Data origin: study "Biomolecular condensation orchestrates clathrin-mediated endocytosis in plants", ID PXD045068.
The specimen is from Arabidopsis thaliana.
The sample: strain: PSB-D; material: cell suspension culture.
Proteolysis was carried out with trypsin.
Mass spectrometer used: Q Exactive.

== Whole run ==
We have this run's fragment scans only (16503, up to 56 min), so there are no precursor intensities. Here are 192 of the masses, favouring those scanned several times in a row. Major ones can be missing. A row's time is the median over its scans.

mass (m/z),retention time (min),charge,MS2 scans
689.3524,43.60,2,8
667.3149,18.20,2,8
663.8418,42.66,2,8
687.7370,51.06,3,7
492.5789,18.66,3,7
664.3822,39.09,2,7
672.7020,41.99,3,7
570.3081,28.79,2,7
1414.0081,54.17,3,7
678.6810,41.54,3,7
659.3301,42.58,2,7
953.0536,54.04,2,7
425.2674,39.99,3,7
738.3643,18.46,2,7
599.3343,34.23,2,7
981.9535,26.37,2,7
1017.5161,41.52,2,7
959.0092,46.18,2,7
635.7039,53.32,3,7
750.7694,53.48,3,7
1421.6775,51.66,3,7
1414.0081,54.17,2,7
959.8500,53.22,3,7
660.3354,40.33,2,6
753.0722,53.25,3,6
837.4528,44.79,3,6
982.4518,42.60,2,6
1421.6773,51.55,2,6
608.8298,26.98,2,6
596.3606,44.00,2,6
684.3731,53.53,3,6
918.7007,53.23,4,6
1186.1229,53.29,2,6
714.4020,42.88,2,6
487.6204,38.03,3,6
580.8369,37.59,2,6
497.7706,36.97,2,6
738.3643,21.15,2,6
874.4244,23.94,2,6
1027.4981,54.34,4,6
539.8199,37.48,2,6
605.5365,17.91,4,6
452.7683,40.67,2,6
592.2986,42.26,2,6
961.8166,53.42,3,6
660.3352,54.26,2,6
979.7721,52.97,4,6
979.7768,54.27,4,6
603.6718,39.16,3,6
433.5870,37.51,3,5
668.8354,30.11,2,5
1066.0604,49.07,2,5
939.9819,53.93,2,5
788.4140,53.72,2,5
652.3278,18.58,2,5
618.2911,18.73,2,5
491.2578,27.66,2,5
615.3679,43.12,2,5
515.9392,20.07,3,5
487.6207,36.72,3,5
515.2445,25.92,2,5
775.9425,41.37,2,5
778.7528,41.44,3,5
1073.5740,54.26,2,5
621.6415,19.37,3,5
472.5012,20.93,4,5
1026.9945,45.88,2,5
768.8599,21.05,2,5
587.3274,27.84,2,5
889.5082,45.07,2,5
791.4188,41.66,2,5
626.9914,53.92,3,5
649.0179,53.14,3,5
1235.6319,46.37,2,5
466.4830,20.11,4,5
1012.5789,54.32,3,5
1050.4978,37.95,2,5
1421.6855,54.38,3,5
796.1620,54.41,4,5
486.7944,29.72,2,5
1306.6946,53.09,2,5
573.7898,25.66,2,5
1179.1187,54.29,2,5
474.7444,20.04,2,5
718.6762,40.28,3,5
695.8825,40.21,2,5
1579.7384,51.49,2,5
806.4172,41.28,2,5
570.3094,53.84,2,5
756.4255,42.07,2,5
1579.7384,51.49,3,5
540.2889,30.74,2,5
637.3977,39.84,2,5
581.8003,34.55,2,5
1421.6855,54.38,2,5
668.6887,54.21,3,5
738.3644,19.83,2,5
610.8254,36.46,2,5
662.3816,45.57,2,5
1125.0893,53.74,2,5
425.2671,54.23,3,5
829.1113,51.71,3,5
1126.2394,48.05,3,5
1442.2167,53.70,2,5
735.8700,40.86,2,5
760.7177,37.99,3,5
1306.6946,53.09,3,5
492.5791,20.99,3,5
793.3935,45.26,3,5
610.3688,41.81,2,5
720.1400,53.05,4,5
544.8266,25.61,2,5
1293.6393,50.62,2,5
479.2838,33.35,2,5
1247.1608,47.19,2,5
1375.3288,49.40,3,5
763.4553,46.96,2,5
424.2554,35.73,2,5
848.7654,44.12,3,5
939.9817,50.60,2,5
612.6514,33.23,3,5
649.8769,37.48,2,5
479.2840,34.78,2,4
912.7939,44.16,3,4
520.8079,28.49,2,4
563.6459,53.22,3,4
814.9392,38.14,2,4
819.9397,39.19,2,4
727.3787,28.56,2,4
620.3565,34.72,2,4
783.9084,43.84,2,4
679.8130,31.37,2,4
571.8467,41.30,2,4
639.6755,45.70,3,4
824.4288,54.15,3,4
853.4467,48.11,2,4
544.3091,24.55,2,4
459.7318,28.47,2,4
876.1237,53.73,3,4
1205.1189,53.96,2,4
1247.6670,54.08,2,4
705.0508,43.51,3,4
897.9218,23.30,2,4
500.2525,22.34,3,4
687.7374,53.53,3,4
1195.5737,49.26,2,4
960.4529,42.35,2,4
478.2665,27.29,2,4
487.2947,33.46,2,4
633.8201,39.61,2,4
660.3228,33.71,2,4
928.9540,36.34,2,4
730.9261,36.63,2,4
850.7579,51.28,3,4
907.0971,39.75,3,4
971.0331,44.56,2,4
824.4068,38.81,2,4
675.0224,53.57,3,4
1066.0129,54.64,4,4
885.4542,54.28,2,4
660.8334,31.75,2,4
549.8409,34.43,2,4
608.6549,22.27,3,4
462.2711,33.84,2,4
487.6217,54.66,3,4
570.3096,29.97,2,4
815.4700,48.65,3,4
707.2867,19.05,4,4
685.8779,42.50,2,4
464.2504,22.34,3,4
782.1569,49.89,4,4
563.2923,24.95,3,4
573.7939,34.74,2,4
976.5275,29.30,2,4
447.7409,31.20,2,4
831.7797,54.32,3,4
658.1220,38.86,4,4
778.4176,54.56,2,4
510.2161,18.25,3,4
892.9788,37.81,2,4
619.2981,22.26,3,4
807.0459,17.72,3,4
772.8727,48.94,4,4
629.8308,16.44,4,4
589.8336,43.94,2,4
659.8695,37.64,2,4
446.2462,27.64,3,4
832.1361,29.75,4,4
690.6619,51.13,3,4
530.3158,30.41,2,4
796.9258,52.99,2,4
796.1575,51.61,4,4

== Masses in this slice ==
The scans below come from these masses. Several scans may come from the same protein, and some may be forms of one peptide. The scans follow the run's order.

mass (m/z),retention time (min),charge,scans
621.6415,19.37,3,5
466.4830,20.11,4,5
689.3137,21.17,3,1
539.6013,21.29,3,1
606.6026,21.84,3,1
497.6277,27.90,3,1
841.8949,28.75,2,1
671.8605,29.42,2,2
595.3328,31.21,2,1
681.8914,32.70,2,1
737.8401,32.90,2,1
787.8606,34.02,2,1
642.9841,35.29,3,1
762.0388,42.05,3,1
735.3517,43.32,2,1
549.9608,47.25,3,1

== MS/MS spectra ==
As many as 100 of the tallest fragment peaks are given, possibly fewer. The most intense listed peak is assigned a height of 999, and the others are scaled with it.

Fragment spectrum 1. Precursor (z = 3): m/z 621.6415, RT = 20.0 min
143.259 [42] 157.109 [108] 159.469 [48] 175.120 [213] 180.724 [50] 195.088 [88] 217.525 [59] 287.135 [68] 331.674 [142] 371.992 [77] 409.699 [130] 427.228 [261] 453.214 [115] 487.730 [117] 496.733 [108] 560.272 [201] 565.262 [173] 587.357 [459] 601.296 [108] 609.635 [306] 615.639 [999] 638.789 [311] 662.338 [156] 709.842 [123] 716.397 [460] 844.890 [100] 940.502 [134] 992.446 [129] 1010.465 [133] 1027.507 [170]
Possible peptides:
1) RPPSSHSSSSHEGLIER [tentative, 45%]
2) RPPSSHSSSSHEGLLER [tentative, 45%]
Leucine and isoleucine cannot be told apart here.
Peaks accounted for (first sequence): 175.12 y1; 587.36 y5; 716.40 y6; 427.23 y7^2; 940.50 y8; 1027.51 y9; 601.30 y11^2; 662.34 b6; 331.67 b6^2; 1010.47 b10; 638.79 b12^2; 844.89 b16^2; 157.11 y1-H2O; 287.14 y2-NH3; 409.70 b8-H2O^2; 453.21 b9-H2O^2; 992.45 b10-H2O; 496.73 b10-H2O^2; 565.26 b11-H2O^2; 615.64 p-H2O^3

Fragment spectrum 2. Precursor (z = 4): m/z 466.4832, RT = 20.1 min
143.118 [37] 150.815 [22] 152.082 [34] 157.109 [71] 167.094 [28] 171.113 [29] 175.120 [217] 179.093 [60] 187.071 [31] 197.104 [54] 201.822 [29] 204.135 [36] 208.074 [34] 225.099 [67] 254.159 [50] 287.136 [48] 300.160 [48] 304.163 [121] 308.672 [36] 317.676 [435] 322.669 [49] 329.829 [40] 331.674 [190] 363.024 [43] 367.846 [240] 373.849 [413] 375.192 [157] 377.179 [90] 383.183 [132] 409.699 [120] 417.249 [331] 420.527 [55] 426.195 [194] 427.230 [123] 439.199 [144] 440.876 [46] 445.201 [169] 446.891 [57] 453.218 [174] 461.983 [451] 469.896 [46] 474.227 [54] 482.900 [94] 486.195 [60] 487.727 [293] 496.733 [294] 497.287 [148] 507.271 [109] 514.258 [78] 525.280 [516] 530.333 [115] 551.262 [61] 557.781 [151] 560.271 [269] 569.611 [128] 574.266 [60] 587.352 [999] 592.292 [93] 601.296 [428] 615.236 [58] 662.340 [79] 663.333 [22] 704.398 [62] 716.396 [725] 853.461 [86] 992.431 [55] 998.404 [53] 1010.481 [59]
Possible peptides:
1) RPPSSHSSSSHEGLIER [tentative, 50%]
2) RPPSSHSSSSHEGLLER [tentative, 50%]
Leucine and isoleucine cannot be told apart here.
Peaks accounted for (first sequence): 175.12 y1; 304.16 y2; 417.25 y3; 530.33 y4; 587.35 y5; 716.40 y6; 853.46 y7; 427.23 y7^2; 514.26 y9^2; 557.78 y10^2; 601.30 y11^2; 446.89 y12^3; 569.61 y16^3; 254.16 b2; 525.28 b5; 662.34 b6; 331.67 b6^2; 375.19 b7^2; 1010.48 b10; 574.27 b11^2; 383.18 b11^3; 426.20 b12^3; 445.20 b13^3; 482.90 b14^3; 157.11 y1-H2O; 287.14 y2-NH3; 592.29 y11-H2O^2; 507.27 b5-H2O; 322.67 b6-H2O^2; 409.70 b8-H2O^2; 453.22 b9-H2O^2; 496.73 b10-H2O^2; 497.29 a5; 461.98 p-H2O^4; 143.12 internal GL-CO; 171.11 internal GL; 187.07 internal EG; 197.10 internal SH-CO; 225.10 internal SH

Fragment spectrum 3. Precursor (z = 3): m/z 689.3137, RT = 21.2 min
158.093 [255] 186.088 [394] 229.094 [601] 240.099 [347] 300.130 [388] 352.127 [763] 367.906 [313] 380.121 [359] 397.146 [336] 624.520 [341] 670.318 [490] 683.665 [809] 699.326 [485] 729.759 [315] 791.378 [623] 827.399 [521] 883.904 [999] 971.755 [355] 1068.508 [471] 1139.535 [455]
Possible peptides:
1) GGNANANAEQANNAVEHQEK [fairly confident, 90%]
Peaks accounted for: 670.32 y5; 1068.51 y9; 1139.54 y10; 791.38 y14^2; 883.90 y16^2; 229.09 b3; 300.13 b4; 397.15 b5-NH3; 158.09 internal NA-CO; 186.09 internal NA

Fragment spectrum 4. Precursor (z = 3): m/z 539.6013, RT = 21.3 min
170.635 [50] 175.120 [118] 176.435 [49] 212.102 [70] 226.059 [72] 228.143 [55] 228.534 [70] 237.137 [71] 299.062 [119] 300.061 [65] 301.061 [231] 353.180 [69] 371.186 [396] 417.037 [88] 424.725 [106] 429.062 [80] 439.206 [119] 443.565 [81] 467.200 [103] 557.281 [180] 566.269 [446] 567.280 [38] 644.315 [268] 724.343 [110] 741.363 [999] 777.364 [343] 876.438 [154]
Possible peptides:
1) TNNHVPNVPSTSHGR [confident, 99%]
Peaks accounted for: 175.12 y1; 557.28 y5; 644.32 y6; 741.36 y7; 371.19 y7^2; 467.20 b4; 566.27 b5; 777.36 b7; 876.44 b8; 439.21 y4-NH3; 724.34 y7-NH3; 212.10 internal PN; 237.14 internal HV

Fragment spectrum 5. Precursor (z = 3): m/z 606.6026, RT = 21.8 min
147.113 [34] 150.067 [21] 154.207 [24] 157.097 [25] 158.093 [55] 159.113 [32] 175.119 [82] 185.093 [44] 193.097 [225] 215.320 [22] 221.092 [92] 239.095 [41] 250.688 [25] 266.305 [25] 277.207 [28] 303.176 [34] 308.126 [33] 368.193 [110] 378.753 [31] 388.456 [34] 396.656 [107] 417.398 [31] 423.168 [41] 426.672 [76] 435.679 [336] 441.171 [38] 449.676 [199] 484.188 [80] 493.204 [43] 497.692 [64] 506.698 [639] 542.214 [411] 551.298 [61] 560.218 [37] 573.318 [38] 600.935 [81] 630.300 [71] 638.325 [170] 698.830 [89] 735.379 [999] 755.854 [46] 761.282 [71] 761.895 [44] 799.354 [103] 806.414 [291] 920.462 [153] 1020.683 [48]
Possible peptides:
1) GYSDHGGSHNAPSTFGAR [confident, 99%]
Peaks accounted for: 175.12 y1; 303.18 y3; 551.30 y5; 638.33 y6; 735.38 y7; 368.19 y7^2; 806.41 y8; 920.46 y9; 755.85 y15^2; 799.35 y16^2; 221.09 b2; 308.13 b3; 560.22 b5; 761.28 b8; 449.68 b9^2; 506.70 b10^2; 542.21 b11^2; 158.09 y1-NH3; 497.69 b10-H2O^2; 193.10 a2; 600.94 p-NH3^3; 157.10 internal PS-CO; 185.09 internal PS

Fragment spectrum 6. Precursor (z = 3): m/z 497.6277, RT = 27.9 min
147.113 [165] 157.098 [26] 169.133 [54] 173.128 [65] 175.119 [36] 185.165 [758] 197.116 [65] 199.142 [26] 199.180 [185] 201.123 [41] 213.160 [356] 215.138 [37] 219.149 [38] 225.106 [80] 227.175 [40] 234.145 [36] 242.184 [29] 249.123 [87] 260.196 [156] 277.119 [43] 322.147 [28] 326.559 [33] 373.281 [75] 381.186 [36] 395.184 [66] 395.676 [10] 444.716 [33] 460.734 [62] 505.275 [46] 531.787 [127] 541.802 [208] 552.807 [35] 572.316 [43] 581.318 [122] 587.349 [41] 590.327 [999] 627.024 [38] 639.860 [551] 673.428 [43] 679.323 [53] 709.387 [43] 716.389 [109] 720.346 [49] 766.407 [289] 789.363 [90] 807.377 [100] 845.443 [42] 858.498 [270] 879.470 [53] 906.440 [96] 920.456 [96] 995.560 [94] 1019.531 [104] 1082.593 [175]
Possible peptides:
1) LVVPSHGQNSVLLK [confident, 99%]
Peaks accounted for: 147.11 y1; 260.20 y2; 373.28 y3; 673.43 y6; 858.50 y8; 995.56 y9; 1082.59 y10; 541.80 y10^2; 590.33 y11^2; 639.86 y12^2; 213.16 b2; 1019.53 b10; 242.18 y2-H2O; 581.32 y11-H2O^2; 185.17 a2; 199.14 internal VV; 199.18 internal LL-CO; 227.18 internal LL

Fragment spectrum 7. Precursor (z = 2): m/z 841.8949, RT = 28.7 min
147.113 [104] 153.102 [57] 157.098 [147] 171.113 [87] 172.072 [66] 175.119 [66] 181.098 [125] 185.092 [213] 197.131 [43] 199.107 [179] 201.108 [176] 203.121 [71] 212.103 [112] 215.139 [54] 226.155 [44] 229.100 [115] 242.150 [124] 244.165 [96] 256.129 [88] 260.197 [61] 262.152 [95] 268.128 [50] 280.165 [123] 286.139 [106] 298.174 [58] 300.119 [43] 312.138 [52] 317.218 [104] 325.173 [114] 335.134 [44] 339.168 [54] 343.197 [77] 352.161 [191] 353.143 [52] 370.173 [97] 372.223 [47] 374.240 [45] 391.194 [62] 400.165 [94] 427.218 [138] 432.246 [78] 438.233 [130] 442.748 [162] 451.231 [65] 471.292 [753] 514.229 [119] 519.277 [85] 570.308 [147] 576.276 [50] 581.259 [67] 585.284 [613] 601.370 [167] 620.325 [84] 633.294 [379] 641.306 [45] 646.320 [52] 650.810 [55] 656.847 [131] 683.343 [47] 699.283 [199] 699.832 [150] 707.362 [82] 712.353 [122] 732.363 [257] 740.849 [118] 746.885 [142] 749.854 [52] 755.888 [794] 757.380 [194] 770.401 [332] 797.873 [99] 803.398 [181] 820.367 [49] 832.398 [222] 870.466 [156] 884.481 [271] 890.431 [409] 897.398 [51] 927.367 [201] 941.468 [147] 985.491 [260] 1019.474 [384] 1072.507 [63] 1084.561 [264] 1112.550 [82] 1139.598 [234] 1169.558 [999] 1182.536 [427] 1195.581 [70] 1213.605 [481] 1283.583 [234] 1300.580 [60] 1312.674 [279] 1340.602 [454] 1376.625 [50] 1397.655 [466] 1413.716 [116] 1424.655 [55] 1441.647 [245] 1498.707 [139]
Possible peptides:
1) SPTPMPMGNPSDPNLK [confident, 99%]
Peaks accounted for: 147.11 y1; 260.20 y2; 374.24 y3; 471.29 y4; 770.40 y7; 941.47 y9; 1072.51 y10; 1169.56 y11; 585.28 y11^2; 650.81 y12^2; 1397.66 y13; 1498.71 y14; 749.85 y14^2; 185.09 b2; 286.14 b3; 514.23 b5; 576.28 y11-H2O^2; 1283.58 y12-NH3; 740.85 y14-H2O^2; 268.13 b3-H2O; 157.10 a2; 300.12 internal PSD; 400.17 internal PMGN

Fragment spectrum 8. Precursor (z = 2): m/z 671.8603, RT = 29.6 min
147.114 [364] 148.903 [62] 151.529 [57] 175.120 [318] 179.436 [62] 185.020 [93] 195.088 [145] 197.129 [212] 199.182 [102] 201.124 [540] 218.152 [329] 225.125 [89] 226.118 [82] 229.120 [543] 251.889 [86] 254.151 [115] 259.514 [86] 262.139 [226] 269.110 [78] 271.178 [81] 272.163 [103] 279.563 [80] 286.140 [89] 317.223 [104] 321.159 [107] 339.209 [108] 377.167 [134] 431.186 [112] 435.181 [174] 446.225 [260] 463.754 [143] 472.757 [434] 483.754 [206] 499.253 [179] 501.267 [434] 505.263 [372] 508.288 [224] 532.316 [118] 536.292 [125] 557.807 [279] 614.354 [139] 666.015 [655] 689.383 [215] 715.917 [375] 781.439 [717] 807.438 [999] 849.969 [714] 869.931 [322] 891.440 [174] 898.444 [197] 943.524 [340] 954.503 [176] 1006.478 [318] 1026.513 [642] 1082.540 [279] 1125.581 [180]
Possible peptides:
1) DLLGHGTFGQVAK [confident, 99%]
Peaks accounted for: 147.11 y1; 218.15 y2; 317.22 y3; 807.44 y8; 472.76 y9^2; 501.27 y10^2; 557.81 y11^2; 614.35 y12^2; 229.12 b2; 536.29 b5; 898.44 b9; 1026.51 b10; 1125.58 b11; 463.75 y9-H2O^2; 201.12 a2

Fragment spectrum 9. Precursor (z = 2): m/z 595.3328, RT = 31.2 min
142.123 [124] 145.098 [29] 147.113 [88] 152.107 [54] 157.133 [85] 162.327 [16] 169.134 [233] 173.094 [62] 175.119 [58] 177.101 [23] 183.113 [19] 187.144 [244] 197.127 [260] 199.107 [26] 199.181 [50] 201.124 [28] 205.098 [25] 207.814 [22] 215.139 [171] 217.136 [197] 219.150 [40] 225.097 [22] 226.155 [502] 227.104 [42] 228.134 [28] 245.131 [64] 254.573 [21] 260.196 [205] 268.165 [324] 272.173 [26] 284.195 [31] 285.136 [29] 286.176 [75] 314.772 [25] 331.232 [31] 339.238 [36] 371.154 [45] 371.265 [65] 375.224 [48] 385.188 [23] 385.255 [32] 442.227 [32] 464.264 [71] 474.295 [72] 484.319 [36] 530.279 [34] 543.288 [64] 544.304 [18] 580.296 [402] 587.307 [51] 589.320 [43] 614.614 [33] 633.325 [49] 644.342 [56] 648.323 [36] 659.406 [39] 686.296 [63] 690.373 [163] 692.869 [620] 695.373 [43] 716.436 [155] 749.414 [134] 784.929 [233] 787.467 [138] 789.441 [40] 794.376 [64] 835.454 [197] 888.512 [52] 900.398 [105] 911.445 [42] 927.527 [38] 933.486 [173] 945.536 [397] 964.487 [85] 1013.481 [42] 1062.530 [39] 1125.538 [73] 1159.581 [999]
Possible peptides:
1) LMGTAGGLSALAK [confident, 99%]
Peaks accounted for: 147.11 y1; 331.23 y3; 659.41 y7; 716.44 y8; 787.47 y9; 888.51 y10; 945.54 y11; 245.13 b2; 201.12 y2-NH3; 927.53 y11-H2O; 464.26 y11-H2O^2; 530.28 y12-NH3^2; 385.19 b4-H2O; 217.14 a2

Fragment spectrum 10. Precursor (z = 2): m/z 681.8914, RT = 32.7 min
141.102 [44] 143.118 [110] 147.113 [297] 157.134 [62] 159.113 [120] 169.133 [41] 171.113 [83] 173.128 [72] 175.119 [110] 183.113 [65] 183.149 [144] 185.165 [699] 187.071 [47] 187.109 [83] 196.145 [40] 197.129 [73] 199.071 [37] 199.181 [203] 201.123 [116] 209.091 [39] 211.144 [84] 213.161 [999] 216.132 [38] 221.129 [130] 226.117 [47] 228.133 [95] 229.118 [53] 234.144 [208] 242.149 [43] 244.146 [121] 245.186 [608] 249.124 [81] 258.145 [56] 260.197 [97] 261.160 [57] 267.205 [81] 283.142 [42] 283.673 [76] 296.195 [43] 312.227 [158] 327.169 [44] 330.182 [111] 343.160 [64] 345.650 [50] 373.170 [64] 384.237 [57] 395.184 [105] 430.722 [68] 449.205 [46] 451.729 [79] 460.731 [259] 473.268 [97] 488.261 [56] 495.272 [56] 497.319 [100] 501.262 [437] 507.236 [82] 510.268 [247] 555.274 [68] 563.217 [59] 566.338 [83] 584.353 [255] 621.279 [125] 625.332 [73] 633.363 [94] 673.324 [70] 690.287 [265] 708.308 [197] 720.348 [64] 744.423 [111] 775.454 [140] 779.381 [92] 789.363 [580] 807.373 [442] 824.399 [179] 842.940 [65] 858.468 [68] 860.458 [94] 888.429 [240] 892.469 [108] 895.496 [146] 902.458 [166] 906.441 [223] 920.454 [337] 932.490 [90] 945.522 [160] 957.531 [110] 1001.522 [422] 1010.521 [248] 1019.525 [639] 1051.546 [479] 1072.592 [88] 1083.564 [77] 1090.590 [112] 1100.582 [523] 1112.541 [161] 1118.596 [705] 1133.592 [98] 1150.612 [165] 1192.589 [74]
Relative to scan 6, the neutral mass is about 128.09 Da lighter. Shared peaks include that scan's b2 and b10. Shifted by that mass: that scan's y3 to 245.19 (y2 here).
Possible peptides:
1) LVVPSHGQNSVLL [confident, 99%]
Peaks accounted for: 245.19 y2; 1051.55 y10; 1150.61 y11; 213.16 b2; 312.23 b3; 633.36 b6; 932.49 b9; 1019.53 b10; 510.27 b10^2; 1118.60 b11; 1133.59 y11-NH3; 1001.52 b10-H2O; 501.26 b10-H2O^2; 1100.58 b11-H2O; 185.17 a2; 1090.59 a11; 296.20 internal VVP

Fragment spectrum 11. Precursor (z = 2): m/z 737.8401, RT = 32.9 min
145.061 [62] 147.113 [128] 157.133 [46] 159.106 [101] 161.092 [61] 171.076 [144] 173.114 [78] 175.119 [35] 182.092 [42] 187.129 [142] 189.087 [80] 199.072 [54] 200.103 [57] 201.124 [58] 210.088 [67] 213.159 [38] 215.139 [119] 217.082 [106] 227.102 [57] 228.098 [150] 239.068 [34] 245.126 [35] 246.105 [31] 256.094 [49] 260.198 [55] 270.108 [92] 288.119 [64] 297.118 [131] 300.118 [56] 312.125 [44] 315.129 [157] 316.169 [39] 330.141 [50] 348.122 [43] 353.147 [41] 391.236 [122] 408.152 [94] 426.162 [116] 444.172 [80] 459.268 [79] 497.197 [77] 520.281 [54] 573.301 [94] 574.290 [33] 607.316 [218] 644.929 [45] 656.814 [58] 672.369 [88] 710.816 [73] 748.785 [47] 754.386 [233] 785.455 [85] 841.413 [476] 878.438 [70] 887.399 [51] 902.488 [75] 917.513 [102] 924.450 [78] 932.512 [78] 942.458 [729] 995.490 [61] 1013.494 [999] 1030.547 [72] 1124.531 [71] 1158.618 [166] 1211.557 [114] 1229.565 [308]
Possible peptides:
1) GSTSEATSFSEMLK [confident, 99%]
Peaks accounted for: 147.11 y1; 260.20 y2; 391.24 y3; 520.28 y4; 607.32 y5; 754.39 y6; 841.41 y7; 942.46 y8; 1013.49 y9; 1229.57 y11; 145.06 b2; 246.11 b3; 924.45 y8-H2O; 995.49 y9-H2O; 1124.53 y10-H2O; 1211.56 y11-H2O; 656.81 y12-H2O^2; 228.10 b3-H2O; 315.13 b4-H2O; 444.17 b5-H2O; 161.09 internal ST-CO; 171.08 internal ST-H2O; 189.09 internal ST; 199.07 internal SE-H2O; 217.08 internal SE; 270.11 internal SEA-H2O; 288.12 internal SEA; 348.12 internal SEM

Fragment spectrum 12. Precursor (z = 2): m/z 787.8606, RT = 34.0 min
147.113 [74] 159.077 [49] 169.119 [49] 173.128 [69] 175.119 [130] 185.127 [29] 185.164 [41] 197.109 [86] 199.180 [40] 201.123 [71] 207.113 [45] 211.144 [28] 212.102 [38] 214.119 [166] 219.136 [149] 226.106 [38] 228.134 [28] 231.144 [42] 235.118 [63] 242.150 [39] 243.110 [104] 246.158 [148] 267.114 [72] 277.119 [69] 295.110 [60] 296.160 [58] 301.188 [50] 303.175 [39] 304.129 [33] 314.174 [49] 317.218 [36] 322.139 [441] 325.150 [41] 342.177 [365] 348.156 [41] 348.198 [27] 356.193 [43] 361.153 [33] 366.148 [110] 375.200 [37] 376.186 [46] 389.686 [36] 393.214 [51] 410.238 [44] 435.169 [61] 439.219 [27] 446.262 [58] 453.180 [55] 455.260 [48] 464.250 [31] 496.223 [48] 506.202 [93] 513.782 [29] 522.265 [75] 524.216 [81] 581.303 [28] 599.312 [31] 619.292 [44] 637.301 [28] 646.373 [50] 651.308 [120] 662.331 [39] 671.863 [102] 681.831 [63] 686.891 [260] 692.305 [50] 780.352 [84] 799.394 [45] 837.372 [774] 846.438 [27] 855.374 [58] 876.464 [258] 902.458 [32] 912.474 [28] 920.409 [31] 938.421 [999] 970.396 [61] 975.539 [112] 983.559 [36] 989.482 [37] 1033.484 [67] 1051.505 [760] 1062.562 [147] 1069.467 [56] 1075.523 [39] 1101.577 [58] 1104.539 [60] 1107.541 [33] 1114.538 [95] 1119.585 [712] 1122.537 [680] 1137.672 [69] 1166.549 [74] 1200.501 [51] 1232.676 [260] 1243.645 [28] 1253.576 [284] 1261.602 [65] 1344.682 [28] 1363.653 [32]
Possible peptides:
1) SAYMALTGEEFEAR [confident, 99%]
Peaks accounted for: 175.12 y1; 246.16 y2; 375.20 y3; 522.27 y4; 651.31 y5; 780.35 y6; 837.37 y7; 938.42 y8; 1051.51 y9; 1122.54 y10; 1253.58 y11; 159.08 b2; 322.14 b3; 453.18 b4; 524.22 b5; 637.30 b6; 920.41 y8-H2O; 1104.54 y10-H2O; 304.13 b3-H2O; 435.17 b4-H2O; 506.20 b5-H2O; 619.29 b6-H2O; 496.22 a5; 185.13 internal AL; 267.11 internal YM-CO; 277.12 internal EF; 295.11 internal YM; 348.16 internal FEA; 366.15 internal AYM
Likely also present: VNQIGSVTESIEAVK, charge 2, m/z 787.42; its peaks: 147.11 y1; 214.12 b2; 317.22 y3; 342.18 b3; 446.26 y4; 455.26 b4; 599.31 b6; 646.37 y6; 876.46 y8; 975.54 y9; 1062.56 y10; 1119.59 y11; 1232.68 y12

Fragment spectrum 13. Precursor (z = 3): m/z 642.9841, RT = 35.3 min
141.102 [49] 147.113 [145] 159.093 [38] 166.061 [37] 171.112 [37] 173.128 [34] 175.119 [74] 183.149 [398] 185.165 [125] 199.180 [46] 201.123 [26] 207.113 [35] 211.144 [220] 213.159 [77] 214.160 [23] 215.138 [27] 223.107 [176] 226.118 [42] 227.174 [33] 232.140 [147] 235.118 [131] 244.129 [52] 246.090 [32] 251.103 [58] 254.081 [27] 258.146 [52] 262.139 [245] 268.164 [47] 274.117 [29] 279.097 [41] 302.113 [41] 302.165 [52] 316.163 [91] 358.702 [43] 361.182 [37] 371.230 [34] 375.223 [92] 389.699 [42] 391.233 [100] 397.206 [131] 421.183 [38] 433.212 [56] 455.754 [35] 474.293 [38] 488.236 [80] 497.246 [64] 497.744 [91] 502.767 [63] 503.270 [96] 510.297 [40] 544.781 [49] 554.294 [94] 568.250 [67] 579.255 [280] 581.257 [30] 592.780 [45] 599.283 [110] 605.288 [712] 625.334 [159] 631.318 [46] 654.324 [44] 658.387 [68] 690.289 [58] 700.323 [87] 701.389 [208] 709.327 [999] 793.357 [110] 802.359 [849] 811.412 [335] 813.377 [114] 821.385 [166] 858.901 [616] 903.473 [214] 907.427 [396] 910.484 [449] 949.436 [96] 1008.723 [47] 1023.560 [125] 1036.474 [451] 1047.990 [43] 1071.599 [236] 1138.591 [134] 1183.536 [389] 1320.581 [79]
Possible peptides:
1) IPIGEPHFSQLESMEGR [confident, 99%]
Peaks accounted for: 175.12 y1; 232.14 y2; 361.18 y3; 579.26 y5; 821.39 y7; 949.44 y8; 1036.47 y9; 1183.54 y10; 1320.58 y11; 709.33 y12^2; 802.36 y14^2; 858.90 y15^2; 907.43 y16^2; 605.29 y16^3; 211.14 b2; 510.30 b5; 690.29 y6-H2O; 700.32 y12-H2O^2; 793.36 y14-H2O^2; 544.78 b10-H2O^2; 183.15 a2; 171.11 internal IG; 235.12 internal PH; 268.16 internal PIG; 397.21 internal PIGE; 421.18 internal GEPH; 631.32 internal PIGEPH

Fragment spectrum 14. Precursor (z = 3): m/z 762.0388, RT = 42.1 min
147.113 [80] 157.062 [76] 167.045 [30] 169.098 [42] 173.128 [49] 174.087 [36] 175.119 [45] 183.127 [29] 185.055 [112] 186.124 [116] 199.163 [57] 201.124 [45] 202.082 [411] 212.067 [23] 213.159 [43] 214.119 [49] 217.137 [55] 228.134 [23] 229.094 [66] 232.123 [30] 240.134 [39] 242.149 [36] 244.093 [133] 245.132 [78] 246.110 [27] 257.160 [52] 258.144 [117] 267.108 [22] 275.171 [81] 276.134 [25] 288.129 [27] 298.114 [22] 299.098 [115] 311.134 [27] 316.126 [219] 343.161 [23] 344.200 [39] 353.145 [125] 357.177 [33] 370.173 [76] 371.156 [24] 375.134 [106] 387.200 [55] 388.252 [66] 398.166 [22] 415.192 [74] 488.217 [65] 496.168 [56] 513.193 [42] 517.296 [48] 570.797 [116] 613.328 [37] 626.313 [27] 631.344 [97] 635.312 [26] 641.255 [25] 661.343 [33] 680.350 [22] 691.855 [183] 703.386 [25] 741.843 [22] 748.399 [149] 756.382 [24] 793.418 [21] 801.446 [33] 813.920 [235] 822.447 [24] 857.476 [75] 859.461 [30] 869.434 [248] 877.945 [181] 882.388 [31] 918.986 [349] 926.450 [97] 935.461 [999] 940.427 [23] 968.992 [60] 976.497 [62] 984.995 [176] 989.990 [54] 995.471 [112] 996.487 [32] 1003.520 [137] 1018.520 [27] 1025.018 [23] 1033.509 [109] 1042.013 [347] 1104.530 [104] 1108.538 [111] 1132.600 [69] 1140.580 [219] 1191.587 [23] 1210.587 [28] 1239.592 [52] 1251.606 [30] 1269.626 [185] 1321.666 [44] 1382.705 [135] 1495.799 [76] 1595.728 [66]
Possible peptides:
1) SNNVDQMLLEHQLMNELQK [confident, 99%]
Peaks accounted for: 147.11 y1; 275.17 y2; 388.25 y3; 517.30 y4; 631.34 y5; 1003.52 y8; 1140.58 y9; 570.80 y9^2; 1269.63 y10; 635.31 y10^2; 1382.71 y11; 691.86 y11^2; 1495.80 y12; 748.40 y12^2; 813.92 y13^2; 877.95 y14^2; 935.46 y15^2; 985.00 y16^2; 1042.01 y17^2; 202.08 b2; 316.13 b3; 415.19 b4; 257.16 y2-H2O; 258.14 y2-NH3; 613.33 y5-H2O; 1251.61 y10-H2O; 626.31 y10-H2O^2; 869.43 y14-NH3^2; 926.45 y15-H2O^2; 1033.51 y17-NH3^2; 185.06 b2-NH3; 298.11 b3-H2O; 299.10 b3-NH3; 398.17 b4-NH3; 513.19 b5-NH3; 641.26 b6-NH3; 174.09 a2; 288.13 a3; 387.20 a4; 186.12 internal NV-CO; 214.12 internal NV; 217.14 internal ML-CO; 229.09 internal NN; 242.15 internal QL; 244.09 internal DQ; 245.13 internal ML; 267.11 internal EH; 343.16 internal VDQ; 357.18 internal NEL; 375.13 internal DQM; 488.22 internal DQML

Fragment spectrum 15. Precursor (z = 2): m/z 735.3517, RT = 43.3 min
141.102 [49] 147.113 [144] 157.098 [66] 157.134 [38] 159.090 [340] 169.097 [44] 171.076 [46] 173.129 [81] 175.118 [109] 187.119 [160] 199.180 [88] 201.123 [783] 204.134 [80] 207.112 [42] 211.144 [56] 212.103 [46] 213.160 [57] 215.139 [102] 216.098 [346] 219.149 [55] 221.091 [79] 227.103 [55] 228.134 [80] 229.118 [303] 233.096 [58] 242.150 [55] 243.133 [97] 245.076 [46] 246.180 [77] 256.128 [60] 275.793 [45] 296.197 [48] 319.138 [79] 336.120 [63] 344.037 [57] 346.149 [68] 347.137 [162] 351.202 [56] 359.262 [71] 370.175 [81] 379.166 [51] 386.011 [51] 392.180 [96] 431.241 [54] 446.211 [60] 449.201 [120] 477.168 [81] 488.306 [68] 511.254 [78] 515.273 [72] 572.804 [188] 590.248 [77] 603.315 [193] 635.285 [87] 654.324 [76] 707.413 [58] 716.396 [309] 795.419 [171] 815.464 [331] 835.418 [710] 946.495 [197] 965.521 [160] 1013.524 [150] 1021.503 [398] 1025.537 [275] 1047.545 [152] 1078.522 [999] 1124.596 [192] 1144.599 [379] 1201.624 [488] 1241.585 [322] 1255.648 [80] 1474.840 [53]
Possible peptides:
1) DLYGWTMDEIVK [confident, 99%]
Peaks accounted for: 147.11 y1; 246.18 y2; 359.26 y3; 488.31 y4; 835.42 y7; 1021.50 y8; 511.25 y8^2; 1078.52 y9; 1241.59 y10; 229.12 b2; 392.18 b3; 449.20 b4; 635.29 b5; 201.12 a2; 213.16 internal IV; 215.14 internal EI-CO; 221.09 internal YG; 233.10 internal TM; 243.13 internal EI; 245.08 internal DE; 477.17 internal TMDE; 159.09 immonium W

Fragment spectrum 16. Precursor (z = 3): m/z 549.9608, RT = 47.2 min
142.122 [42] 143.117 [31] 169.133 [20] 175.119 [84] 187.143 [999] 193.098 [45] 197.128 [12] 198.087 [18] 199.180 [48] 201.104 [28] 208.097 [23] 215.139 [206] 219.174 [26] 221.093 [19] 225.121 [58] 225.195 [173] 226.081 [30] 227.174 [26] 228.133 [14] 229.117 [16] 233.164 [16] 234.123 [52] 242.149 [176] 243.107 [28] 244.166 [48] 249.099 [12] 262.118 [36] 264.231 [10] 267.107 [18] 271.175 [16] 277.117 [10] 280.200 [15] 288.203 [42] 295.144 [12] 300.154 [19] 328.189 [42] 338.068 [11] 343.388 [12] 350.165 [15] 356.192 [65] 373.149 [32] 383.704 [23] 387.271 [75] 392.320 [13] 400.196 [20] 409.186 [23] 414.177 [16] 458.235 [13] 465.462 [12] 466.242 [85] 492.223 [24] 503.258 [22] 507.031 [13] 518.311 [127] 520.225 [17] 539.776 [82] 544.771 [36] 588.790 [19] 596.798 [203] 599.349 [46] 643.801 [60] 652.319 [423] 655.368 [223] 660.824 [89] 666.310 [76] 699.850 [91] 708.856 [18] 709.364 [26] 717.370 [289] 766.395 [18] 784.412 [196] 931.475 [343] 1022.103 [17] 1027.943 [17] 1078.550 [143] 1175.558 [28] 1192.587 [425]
Possible peptides:
1) TILQNFFEHMVIR [confident, 99%]
Peaks accounted for: 175.12 y1; 288.20 y2; 387.27 y3; 518.31 y4; 655.37 y5; 328.19 y5^2; 784.41 y6; 931.48 y7; 466.24 y7^2; 1078.55 y8; 539.78 y8^2; 1192.59 y9; 596.80 y9^2; 660.82 y10^2; 717.37 y11^2; 215.14 b2; 271.18 y2-NH3; 766.40 y6-H2O; 383.70 y6-H2O^2; 1175.56 y9-NH3; 652.32 y10-NH3^2; 708.86 y11-NH3^2; 197.13 b2-H2O; 187.14 a2; 199.18 internal IL-CO; 227.17 internal IL; 234.12 internal NF-CO; 242.15 internal LQ; 243.11 internal QN; 249.10 internal EH-H2O; 262.12 internal NF; 267.11 internal EH; 277.12 internal FE; 295.14 internal FF; 356.19 internal LQN; 409.19 internal NFF; 414.18 internal FEH; 503.26 internal LQNF; 709.36 y11-NH3^2 13C

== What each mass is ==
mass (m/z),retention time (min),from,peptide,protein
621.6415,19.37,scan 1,RPPSSHSSSSHEGLIER (I or L uncertain),GYF domain-containing protein (F4I983)
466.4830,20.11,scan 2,RPPSSHSSSSHEGLIER (I or L uncertain),GYF domain-containing protein (F4I983)
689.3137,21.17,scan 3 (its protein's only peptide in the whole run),GGNANANAEQANNAVEHQEK,TCP8 (rests on one peptide)
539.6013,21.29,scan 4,TNNHVPNVPSTSHGR,YAK1
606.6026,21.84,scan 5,GYSDHGGSHNAPSTFGAR,GYF domain-containing protein (F4I983)
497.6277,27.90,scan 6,LVVPSHGQNSVLLK,GYF domain-containing protein (F4I983)
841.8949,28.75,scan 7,SPTPMPMGNPSDPNLK,GYF domain-containing protein (F4I983)
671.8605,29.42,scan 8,DLLGHGTFGQVAK,YAK1
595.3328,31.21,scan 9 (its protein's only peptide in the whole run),LMGTAGGLSALAK,PRP31 (rests on one peptide)
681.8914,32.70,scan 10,LVVPSHGQNSVLL,GYF domain-containing protein (F4I983)
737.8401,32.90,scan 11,GSTSEATSFSEMLK,GYF domain-containing protein (F4I983)
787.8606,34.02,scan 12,SAYMALTGEEFEAR,YAK1
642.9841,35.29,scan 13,IPIGEPHFSQLESMEGR,GYF domain-containing protein (F4I983)
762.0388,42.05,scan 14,SNNVDQMLLEHQLMNELQK,GYF domain-containing protein (F4I983)
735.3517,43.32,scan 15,DLYGWTMDEIVK,NCS6
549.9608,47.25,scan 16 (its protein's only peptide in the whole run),TILQNFFEHMVIR,RNA helicase (A0A7G2EH24) (rests on one peptide)

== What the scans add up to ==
- Scans 1, 2, 5, 6, 7, 10, 11, 13 and 14: 8 peptides of GYF domain-containing protein (At1g24300, F4I983). These scans cover residues 50-65, 872-890, 1105-1121, 1219-1236, 1363-1393 and 1424-1437 of its 1495 residues.
- Scans 4, 8 and 12: 3 peptides of Dual specificity protein kinase YAK1 homolog (YAK1, Q8RWH3). These scans cover residues 126-138, 379-392 and 935-949 of its 956 residues.